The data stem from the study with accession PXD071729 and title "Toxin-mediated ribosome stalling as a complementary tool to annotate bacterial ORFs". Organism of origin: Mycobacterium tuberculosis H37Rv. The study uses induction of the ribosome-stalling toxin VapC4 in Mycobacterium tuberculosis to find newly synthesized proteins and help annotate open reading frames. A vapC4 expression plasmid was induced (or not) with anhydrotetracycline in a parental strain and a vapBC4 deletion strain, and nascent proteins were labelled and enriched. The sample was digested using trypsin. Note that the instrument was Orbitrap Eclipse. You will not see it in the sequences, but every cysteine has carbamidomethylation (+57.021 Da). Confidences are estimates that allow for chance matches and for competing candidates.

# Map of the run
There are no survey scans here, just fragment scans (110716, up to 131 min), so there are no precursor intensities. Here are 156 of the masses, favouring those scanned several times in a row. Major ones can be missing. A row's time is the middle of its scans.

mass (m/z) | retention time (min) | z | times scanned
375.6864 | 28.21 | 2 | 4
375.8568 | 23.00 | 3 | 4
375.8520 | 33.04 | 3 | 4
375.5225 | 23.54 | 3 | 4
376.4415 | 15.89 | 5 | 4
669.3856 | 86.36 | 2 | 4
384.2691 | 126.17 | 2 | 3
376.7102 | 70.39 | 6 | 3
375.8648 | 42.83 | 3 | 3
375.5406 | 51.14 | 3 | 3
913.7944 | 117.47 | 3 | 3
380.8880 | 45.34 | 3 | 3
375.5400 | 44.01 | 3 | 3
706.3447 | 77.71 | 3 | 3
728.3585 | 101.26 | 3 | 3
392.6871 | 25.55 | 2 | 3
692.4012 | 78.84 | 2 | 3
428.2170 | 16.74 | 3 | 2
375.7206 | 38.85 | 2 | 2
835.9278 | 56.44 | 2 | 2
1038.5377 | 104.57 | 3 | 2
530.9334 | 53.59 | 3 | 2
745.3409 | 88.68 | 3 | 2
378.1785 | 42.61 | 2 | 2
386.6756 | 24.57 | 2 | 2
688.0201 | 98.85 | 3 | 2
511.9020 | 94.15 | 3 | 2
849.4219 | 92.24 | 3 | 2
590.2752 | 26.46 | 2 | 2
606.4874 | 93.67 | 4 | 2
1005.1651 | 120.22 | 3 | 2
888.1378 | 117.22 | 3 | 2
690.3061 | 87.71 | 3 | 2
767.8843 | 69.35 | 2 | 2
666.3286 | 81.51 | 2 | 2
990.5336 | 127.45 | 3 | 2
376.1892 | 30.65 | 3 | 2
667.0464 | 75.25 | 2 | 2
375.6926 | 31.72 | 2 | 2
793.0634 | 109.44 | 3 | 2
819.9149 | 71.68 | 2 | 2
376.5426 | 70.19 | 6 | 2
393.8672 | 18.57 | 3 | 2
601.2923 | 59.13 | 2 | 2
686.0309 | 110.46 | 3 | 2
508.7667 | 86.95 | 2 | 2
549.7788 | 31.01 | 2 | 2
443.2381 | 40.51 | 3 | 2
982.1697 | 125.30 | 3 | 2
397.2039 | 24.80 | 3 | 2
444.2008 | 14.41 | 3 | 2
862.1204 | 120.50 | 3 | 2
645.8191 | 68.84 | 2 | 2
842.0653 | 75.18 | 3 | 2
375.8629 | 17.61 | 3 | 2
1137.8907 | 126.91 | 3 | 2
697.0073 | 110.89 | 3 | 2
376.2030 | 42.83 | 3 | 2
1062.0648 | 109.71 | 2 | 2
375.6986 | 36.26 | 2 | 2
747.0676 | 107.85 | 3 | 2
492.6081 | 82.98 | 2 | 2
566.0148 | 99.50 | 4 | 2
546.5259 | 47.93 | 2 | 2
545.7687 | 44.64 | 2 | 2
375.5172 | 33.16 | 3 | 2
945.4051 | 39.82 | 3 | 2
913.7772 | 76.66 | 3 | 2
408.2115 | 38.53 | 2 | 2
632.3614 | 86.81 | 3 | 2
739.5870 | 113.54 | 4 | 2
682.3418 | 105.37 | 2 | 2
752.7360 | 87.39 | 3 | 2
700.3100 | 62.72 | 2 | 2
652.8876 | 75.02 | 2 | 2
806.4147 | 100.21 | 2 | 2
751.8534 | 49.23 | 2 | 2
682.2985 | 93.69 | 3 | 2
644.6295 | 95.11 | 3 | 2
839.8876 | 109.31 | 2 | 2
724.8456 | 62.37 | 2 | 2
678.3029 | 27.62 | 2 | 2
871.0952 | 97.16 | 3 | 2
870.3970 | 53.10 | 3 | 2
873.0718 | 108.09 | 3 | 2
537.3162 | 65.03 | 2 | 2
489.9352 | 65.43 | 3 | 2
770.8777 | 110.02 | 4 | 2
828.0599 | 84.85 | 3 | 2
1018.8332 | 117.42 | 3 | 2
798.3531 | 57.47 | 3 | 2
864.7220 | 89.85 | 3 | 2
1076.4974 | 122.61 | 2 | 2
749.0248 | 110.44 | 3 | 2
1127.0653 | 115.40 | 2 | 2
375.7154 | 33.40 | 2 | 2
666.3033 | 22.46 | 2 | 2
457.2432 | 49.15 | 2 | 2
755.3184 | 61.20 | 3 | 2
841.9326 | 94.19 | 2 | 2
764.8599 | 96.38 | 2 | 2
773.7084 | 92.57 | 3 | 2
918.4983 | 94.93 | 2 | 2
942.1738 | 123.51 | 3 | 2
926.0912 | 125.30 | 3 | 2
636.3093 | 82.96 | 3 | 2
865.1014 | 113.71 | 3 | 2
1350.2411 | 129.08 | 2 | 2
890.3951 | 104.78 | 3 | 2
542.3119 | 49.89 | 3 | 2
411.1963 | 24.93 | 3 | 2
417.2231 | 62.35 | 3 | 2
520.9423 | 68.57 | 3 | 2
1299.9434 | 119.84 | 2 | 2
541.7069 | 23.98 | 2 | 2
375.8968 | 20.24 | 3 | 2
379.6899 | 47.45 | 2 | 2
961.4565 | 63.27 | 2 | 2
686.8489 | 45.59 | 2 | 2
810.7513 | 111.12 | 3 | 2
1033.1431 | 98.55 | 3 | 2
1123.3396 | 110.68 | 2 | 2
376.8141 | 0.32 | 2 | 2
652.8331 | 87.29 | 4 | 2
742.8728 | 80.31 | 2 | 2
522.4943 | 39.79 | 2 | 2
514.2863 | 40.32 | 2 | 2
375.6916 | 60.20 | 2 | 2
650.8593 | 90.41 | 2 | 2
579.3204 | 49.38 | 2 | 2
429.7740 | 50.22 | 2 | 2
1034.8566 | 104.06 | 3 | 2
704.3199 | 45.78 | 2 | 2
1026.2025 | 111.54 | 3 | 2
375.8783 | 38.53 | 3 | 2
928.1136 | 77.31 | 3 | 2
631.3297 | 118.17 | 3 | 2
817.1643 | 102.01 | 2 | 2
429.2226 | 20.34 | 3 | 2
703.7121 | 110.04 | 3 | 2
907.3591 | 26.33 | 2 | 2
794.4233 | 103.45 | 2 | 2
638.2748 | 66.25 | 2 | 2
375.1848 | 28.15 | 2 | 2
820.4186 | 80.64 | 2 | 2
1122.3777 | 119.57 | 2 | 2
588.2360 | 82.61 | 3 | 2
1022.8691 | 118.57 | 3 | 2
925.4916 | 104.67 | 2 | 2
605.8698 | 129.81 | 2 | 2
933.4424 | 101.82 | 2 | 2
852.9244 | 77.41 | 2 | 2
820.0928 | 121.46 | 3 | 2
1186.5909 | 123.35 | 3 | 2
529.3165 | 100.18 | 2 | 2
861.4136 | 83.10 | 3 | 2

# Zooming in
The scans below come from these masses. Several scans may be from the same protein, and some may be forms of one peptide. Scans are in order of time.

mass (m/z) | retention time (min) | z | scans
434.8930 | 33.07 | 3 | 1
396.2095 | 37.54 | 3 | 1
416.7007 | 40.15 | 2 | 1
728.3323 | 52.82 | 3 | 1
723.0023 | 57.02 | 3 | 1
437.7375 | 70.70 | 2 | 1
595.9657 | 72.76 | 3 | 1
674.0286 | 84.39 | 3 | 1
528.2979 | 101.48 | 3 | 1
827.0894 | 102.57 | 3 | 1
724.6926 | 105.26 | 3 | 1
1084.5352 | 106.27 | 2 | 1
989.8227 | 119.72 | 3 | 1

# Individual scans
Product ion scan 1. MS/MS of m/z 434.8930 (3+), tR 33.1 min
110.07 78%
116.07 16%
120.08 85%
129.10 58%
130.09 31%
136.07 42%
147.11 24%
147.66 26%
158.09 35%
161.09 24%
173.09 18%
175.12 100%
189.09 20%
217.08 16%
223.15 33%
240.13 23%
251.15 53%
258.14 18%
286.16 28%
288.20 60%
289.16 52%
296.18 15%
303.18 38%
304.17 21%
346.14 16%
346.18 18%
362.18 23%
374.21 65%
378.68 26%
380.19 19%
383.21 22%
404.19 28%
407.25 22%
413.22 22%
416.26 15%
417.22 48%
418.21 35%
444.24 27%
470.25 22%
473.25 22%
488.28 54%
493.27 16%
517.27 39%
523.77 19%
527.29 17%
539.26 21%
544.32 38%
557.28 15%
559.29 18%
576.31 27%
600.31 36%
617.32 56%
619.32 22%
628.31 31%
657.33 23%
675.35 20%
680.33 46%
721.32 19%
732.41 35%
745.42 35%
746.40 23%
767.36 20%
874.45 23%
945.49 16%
Candidate peptides: {"NAATAEKEAELR": "very strong"}
Source protein: Conserved alanine and arginine rich protein (Rv2731, I6XF60)
Ion assignments: 175.12 y1, 288.20 y2, 617.32 y5, 488.28 y4, 158.09 a2, 745.42 y6, 874.45 y7, 473.25 y8(2+), 523.77 y9(2+), 559.29 y10(2+), 945.49 y8

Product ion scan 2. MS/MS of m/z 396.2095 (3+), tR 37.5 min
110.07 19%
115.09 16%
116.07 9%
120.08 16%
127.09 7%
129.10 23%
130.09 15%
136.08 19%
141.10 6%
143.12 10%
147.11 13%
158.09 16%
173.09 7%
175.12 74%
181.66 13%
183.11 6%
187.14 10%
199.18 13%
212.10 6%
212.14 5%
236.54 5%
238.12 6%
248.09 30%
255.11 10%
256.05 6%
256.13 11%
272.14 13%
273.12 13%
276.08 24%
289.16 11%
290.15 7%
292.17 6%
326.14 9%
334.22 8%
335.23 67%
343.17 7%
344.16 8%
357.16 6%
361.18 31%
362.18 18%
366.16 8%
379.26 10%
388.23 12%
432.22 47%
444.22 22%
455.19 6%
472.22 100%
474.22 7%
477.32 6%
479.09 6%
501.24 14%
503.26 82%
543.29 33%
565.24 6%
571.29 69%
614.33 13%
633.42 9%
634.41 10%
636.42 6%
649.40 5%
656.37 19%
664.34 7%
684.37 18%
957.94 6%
Candidate peptides: {"DRAEVIAAADR": "very strong"}
Source protein: Conserved alanine and arginine rich protein (Rv2731, I6XF60)
Ion assignments: 472.22 b4, 503.26 y5, 175.12 y1, 571.29 b5, 432.22 y4, 543.29 a5, 361.18 y3, 444.22 a4, 656.37 a6, 684.37 b6, 158.09 y1-NH3, 273.12 y2-NH3, 272.14 b2, 255.11 b2-NH3, 326.14 b3-NH3, 344.16 y3-NH3, 290.15 y2, 455.19 b4-NH3

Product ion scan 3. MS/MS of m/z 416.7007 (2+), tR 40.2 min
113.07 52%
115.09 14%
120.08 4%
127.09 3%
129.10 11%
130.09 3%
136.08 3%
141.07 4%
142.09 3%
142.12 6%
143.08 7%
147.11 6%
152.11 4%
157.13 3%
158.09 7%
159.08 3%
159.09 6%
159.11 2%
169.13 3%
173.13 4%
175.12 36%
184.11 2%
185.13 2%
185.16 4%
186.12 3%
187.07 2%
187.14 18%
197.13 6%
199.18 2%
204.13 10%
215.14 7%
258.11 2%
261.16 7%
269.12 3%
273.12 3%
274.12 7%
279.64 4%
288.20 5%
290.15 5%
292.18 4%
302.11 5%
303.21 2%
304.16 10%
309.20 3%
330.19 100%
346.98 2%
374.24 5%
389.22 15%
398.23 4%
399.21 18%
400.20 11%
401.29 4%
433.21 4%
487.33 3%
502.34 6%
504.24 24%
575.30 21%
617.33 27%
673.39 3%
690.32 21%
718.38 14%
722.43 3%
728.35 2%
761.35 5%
Candidate peptides: {"AADWVDR": "very strong"}
Source protein: Inorganic pyrophosphatase (ppa, P9WI55)
Ion assignments: 175.12 y1, 690.32 y5, 575.30 y4, 389.22 y3, 115.09 a2, 143.08 b2, 158.09 y1-NH3, 159.09 imm(W), 761.35 y6, 290.15 y2, 279.64 y4-NH3(2+), 273.12 y2-NH3, 258.11 b3

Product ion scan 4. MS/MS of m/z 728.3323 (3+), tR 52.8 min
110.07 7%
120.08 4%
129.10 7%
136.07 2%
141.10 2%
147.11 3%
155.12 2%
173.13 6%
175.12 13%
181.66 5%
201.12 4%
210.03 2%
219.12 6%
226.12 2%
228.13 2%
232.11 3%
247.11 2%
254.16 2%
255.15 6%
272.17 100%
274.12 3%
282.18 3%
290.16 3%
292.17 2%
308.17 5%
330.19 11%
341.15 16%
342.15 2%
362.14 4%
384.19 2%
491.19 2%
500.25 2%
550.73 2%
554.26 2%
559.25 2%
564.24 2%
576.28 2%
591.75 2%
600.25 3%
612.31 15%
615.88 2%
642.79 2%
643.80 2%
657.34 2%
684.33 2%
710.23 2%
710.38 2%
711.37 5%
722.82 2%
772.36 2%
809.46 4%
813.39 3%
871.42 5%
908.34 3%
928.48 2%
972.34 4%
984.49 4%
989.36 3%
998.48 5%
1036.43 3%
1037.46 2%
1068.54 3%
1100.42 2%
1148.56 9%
Candidate peptides: {"M[+15.9949]VDEHGGDDKVLCVPAGDPR": "very strong"}
Source protein: Inorganic pyrophosphatase (ppa, P9WI55)
Ion assignments: 272.17 y2, 341.15 internal-PAGD, 612.31 y6, 175.12 y1, 110.07 imm(H), 255.15 y2-NH3, 219.12 a2, 871.42 y8, 711.37 y7, 972.34 b9, 984.49 y9, 362.14 b3, 600.25 b11(2+), 908.34 b9-CH4SO, 1036.43 b10-CH4SO, 274.12 internal-LC, 564.24 b5-CH4SO, 550.73 b10(2+), 247.11 b2, 254.16 y2-H2O, 491.19 b4, 591.75 b11-NH3(2+), 1100.42 b10, 226.12 internal-PAG

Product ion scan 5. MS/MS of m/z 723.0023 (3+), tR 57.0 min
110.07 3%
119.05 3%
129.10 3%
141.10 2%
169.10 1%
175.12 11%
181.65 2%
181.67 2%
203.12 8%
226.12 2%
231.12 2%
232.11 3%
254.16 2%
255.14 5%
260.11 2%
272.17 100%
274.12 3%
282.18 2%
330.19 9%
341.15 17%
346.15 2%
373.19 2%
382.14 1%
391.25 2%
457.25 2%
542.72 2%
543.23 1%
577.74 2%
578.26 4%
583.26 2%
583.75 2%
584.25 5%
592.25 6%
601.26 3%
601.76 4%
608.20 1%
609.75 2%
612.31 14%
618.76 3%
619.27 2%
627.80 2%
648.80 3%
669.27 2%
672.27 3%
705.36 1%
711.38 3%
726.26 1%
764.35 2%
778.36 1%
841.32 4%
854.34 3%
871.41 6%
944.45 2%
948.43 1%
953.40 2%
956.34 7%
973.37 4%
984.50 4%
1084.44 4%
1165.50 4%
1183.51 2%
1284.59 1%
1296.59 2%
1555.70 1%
Against scan 4, the neutral mass is about 15.99 Da lighter. Shared peaks include scan 4's y1, y2, y6, y7, y8 and y9. Shifted by that mass, divided by the ion's charge: scan 4's b2 to 231.12, b3 to 346.15, b9 to 956.34, b10 to 1084.44, b10(2+) to 542.72.
Candidate peptides: {"MVDEHGGDDKVLCVPAGDPR": "very strong"}
Source protein: Inorganic pyrophosphatase (ppa, P9WI55)
Ion assignments: 272.17 y2, 341.15 internal-PAGD, 612.31 y6, 175.12 y1, 203.12 a2, 956.34 b9, 592.25 b11(2+), 871.41 y8, 255.14 y2-NH3, 984.50 y9, 1165.50 b11-H2O, 1084.44 b10, 841.32 b8, 711.38 y7, 274.12 internal-LC, 232.11 internal-CV-CO, 648.80 b12(2+), 110.07 imm(H), 141.10 internal-PA-CO, 254.16 y2-H2O, 583.26 b11-H2O(2+), 231.12 b2, 1183.51 b11, 1296.59 b12, 542.72 b10(2+), 373.19 internal-VLC, 583.75 b11-NH3(2+), 669.27 b6, 346.15 b3, 226.12 internal-PAG, 260.11 internal-CV, 948.43 b18(2+), 778.36 b14(2+), 382.14 internal-DEH, 1555.70 b14, 169.10 internal-PA

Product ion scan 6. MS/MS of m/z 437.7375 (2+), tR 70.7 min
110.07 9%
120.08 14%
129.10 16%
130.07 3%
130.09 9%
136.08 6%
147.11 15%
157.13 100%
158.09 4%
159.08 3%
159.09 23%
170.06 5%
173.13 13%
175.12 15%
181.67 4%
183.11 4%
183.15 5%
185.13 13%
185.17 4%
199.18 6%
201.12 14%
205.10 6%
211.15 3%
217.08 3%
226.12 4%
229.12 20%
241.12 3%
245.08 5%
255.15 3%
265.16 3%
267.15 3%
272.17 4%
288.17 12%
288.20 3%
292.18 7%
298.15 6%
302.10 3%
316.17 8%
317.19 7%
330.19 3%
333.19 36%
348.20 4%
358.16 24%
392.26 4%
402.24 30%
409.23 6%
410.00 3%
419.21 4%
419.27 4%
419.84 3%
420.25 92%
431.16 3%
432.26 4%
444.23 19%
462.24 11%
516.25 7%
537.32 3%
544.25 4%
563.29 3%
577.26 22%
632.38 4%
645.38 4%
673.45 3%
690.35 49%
Candidate peptides: {"AILDEWK": "very strong"}
Source protein: Conserved alanine and arginine rich protein (Rv2731, I6XF60)
Ion assignments: 157.13 a2, 690.35 y5, 333.19 y2, 358.16 internal-LDE, 159.09 imm(W), 577.26 y4, 229.12 internal-LD, 444.23 y3-H2O, 129.10 y1-H2O, 147.11 y1, 201.12 internal-LD-CO, 185.13 b2, 462.24 y3, 130.09 y1-NH3, 316.17 y2-NH3, 245.08 internal-DE, 544.25 internal-LDEW, 431.16 internal-DEW, 217.08 internal-DE-CO

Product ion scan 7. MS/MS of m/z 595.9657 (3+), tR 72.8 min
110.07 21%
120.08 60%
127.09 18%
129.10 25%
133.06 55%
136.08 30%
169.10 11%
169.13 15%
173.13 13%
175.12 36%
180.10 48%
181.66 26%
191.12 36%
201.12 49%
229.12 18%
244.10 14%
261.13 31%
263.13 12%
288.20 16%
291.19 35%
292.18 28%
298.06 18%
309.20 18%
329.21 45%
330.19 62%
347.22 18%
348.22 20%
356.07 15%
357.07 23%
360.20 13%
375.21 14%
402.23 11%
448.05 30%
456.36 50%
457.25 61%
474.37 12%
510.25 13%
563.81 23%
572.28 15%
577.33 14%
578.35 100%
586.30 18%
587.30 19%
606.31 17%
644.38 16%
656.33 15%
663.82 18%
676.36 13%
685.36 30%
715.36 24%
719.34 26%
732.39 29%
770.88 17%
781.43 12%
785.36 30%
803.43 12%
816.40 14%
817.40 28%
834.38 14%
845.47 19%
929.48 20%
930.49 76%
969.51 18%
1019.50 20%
Candidate peptides: {"DIQPAELGKDFPDNAR": "very strong"}
Source protein: Possible conserved membrane or secreted protein (Rv2969c, O33272)
Ion assignments: 120.08 imm(F), 201.12 a2, 175.12 y1, 719.34 y6, 715.36 y13(2+), 1019.50 y9, 229.12 b2, 770.88 b14(2+), 656.33 b12(2+), 572.28 y5, 834.38 y7, 360.20 y3, 510.25 y9(2+)

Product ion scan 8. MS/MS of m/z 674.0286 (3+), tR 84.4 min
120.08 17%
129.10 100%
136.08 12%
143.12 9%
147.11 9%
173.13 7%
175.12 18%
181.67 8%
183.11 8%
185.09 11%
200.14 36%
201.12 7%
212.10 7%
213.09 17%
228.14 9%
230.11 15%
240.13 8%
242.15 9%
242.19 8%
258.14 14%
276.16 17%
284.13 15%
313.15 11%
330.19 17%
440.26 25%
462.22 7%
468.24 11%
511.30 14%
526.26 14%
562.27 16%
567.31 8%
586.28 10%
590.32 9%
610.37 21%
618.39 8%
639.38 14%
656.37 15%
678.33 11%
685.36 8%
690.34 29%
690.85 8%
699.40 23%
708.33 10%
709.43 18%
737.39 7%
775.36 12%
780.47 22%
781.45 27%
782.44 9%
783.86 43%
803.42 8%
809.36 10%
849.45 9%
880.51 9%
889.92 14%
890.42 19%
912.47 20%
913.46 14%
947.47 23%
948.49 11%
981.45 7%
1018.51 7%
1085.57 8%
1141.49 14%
Candidate peptides: {"NLPGSANVTTGQVYSTVIAK": "strong"}
Source protein: CTP synthase (pyrG, P9WHK7)
Ion assignments: 129.10 y1-H2O, 200.14 a2, 781.45 y7, 136.08 imm(Y), 147.11 y1, 880.51 y8, 228.14 b2, 618.39 y6, 201.12 y2-NH3

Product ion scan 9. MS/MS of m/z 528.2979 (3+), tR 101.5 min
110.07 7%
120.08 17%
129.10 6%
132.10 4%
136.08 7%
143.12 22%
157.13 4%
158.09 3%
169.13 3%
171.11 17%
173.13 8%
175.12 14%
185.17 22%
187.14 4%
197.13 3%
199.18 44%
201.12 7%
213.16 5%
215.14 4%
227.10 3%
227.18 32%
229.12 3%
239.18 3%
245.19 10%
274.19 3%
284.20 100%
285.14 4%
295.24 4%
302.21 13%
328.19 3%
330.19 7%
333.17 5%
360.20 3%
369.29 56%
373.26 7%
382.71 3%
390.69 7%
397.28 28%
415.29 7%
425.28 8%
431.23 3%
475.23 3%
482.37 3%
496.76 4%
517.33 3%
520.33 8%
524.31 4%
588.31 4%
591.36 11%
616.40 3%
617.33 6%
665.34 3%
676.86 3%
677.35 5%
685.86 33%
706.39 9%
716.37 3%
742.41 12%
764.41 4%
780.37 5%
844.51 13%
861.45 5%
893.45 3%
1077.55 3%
Candidate peptides: {"VLHREELDAFVVR": "strong"}
Source protein: CTP synthase (pyrG, P9WHK7)
Ion assignments: 685.86 y11(2+), 185.17 a2, 120.08 imm(F), 175.12 y1, 742.41 y12(2+), 591.36 y5, 706.39 y6, 520.33 y4, 373.26 y3, 110.07 imm(H), 617.33 y10(2+), 213.16 b2, 677.35 y11-NH3(2+), 496.76 b8(2+), 764.41 b6, 274.19 y2, 382.71 b6(2+), 158.09 y1-NH3, 676.86 y11-H2O(2+), 1077.55 y9

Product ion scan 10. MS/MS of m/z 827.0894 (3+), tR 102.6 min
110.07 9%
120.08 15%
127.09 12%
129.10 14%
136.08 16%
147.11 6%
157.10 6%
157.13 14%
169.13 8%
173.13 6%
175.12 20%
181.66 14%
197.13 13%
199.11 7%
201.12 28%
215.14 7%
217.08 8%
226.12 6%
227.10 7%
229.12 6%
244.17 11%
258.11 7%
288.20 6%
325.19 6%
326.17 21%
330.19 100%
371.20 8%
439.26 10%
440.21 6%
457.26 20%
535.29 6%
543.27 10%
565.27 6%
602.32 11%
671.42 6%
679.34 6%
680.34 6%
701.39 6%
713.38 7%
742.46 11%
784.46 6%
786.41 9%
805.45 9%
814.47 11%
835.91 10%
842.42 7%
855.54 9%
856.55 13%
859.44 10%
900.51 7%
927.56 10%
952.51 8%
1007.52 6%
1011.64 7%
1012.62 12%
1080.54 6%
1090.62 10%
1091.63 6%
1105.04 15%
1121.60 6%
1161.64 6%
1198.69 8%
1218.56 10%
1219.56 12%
Candidate peptides: {"AGELLPVEIPEIPEHTPNGSSHR": "moderate", "DIPLSGIPDPSHERYKEAAEVR": "very weak"}
More than one sequence is compatible with the scan.
Source protein: CTP synthase (pyrG, P9WHK7), if the peptide is right
Ion assignments (first sequence): 175.12 y1, 1219.56 y11+i, 1218.56 y11, 543.27 y5, 835.91 y15(2+), 110.07 imm(H), 371.20 b4, 258.11 b3

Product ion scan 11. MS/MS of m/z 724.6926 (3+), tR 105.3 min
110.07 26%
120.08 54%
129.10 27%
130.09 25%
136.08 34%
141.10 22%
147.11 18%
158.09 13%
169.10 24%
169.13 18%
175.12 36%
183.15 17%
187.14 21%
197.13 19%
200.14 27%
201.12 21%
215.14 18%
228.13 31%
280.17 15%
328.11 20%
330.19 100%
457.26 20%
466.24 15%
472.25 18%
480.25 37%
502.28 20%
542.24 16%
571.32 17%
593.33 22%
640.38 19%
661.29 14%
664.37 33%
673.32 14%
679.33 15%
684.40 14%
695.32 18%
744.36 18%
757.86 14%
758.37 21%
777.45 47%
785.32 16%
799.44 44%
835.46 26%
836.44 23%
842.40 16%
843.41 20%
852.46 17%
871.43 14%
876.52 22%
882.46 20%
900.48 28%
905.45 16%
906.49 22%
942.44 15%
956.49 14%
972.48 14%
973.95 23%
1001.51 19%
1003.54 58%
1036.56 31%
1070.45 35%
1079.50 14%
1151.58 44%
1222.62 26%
Candidate peptides: {"W[+3.9949]DHVQDIGDVPAFELDAIK": "very weak"}
Source protein: Inorganic pyrophosphatase (ppa, P9WI55), if the peptide is right
Ion assignments: 1003.54 y9, 120.08 imm(F), 1070.45 b9, 129.10 y1-H2O, 835.46 y7, 110.07 imm(H), 130.09 y1-NH3, 906.49 y8, 502.28 y9(2+), 147.11 y1, 542.24 b4, 785.32 b6, 673.32 internal-PAFELD

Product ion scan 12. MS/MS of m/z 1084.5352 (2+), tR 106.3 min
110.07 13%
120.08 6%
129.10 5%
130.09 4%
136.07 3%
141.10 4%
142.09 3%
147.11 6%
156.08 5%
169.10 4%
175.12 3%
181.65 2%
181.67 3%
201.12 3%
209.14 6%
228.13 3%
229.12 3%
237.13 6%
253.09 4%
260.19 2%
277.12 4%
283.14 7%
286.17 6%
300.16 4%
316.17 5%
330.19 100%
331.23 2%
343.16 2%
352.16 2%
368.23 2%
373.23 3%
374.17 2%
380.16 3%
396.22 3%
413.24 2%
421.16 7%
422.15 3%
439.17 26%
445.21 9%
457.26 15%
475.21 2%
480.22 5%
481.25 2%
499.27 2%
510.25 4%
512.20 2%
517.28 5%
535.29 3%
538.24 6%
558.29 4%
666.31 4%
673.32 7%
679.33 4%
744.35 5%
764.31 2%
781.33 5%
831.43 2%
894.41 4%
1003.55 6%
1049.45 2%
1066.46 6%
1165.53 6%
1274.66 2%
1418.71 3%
Candidate peptides: {"WDHVQDIGDVPAFELDAIK": "very strong"}
Source protein: Inorganic pyrophosphatase (ppa, P9WI55)
Ion assignments: 439.17 b3, 110.07 imm(H), 445.21 internal-PAFE, 673.32 internal-PAFELD, 421.16 b3-H2O, 1003.55 y9, 1165.53 b10, 538.24 b4, 1066.46 b9, 120.08 imm(F), 147.11 y1, 316.17 internal-PAF, 129.10 y1-H2O, 781.33 b6, 480.22 internal-DHVQ, 894.41 b7, 510.25 a4, 666.31 b5, 130.09 y1-NH3, 300.16 internal-LDA, 352.16 internal-DHV, 343.16 internal-VQD, 764.31 b6-NH3, 331.23 y3, 1274.66 y12, 413.24 internal-LDAI, 260.19 y2, 1049.45 b9-NH3

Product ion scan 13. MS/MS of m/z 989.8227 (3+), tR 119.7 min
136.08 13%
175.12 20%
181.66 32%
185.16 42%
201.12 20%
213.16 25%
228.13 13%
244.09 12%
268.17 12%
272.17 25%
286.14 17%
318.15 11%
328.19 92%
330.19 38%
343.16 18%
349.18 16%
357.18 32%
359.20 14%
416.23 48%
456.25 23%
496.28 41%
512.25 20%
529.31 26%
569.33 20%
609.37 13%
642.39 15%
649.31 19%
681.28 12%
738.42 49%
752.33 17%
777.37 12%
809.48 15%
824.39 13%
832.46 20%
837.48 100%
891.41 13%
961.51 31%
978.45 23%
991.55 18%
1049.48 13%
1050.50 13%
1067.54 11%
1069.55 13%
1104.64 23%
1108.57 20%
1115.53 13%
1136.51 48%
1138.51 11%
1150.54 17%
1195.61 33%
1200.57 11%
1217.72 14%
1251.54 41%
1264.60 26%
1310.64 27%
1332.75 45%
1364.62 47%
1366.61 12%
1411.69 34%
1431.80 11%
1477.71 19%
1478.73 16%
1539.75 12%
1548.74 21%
Candidate peptides: {"LVDIGAVAADYTMVAILDSASNQHYSSR": "very strong"}
Source protein: Possible conserved membrane or secreted protein (Rv2969c, O33272)
Ion assignments: 328.19 b3, 1136.51 y10, 1364.62 y12, 185.16 a2, 1251.54 y11, 357.18 internal-DIGA, 213.16 b2, 978.45 y8, 1548.74 y14, 569.33 b6, 175.12 y1, 512.25 y4, 649.31 y5, 1477.71 y13, 1150.54 y21(2+), 286.14 internal-DIG, 349.18 y3, 136.08 imm(Y), 1049.48 y9, 228.13 internal-GAV, 891.41 y7, 777.37 y6

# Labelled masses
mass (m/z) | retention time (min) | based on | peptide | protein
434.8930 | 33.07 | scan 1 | NAATAEKEAELR | Conserved alanine and arginine rich protein (I6XF60)
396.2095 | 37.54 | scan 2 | DRAEVIAAADR | Conserved alanine and arginine rich protein (I6XF60)
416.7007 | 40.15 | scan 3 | AADWVDR | ppa
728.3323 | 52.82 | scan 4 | M[+15.9949]VDEHGGDDKVLCVPAGDPR | ppa
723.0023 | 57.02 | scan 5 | MVDEHGGDDKVLCVPAGDPR | ppa
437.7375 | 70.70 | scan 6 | AILDEWK | Conserved alanine and arginine rich protein (I6XF60)
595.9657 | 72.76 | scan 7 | DIQPAELGKDFPDNAR | Possible conserved membrane or secreted protein (O33272)
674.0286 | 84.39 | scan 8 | NLPGSANVTTGQVYSTVIAK | pyrG
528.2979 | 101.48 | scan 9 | VLHREELDAFVVR | pyrG
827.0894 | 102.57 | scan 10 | AGELLPVEIPEIPEHTPNGSSHR (uncertain) | pyrG, if the peptide is right
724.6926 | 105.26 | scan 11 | W[+3.9949]DHVQDIGDVPAFELDAIK (only a guess) | ppa, if the peptide is right
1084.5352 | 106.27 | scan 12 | WDHVQDIGDVPAFELDAIK | ppa
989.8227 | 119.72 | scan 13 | LVDIGAVAADYTMVAILDSASNQHYSSR | Possible conserved membrane or secreted protein (O33272)

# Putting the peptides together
- Scans 1, 2 and 6: 3 peptides of Conserved alanine and arginine rich protein (Rv2731, I6XF60). These scans cover residues 149-159, 199-205 and 311-322 of its 450 residues.
- Scans 3, 4, 5 and 12: 3 peptides of Inorganic pyrophosphatase (ppa, P9WI55). These scans cover residues 82-120 and 137-143 of its 162 residues. Scan 11 may belong here too.
- Scans 7 and 13: 2 peptides of Possible conserved membrane or secreted protein (Rv2969c, O33272). These scans cover residues 106-133 and 160-175 of its 255 residues.
- Scans 8 and 9: 2 peptides of CTP synthase (pyrG, P9WHK7). These scans cover residues 89-108 and 262-274 of its 586 residues. Scan 10 may belong here too.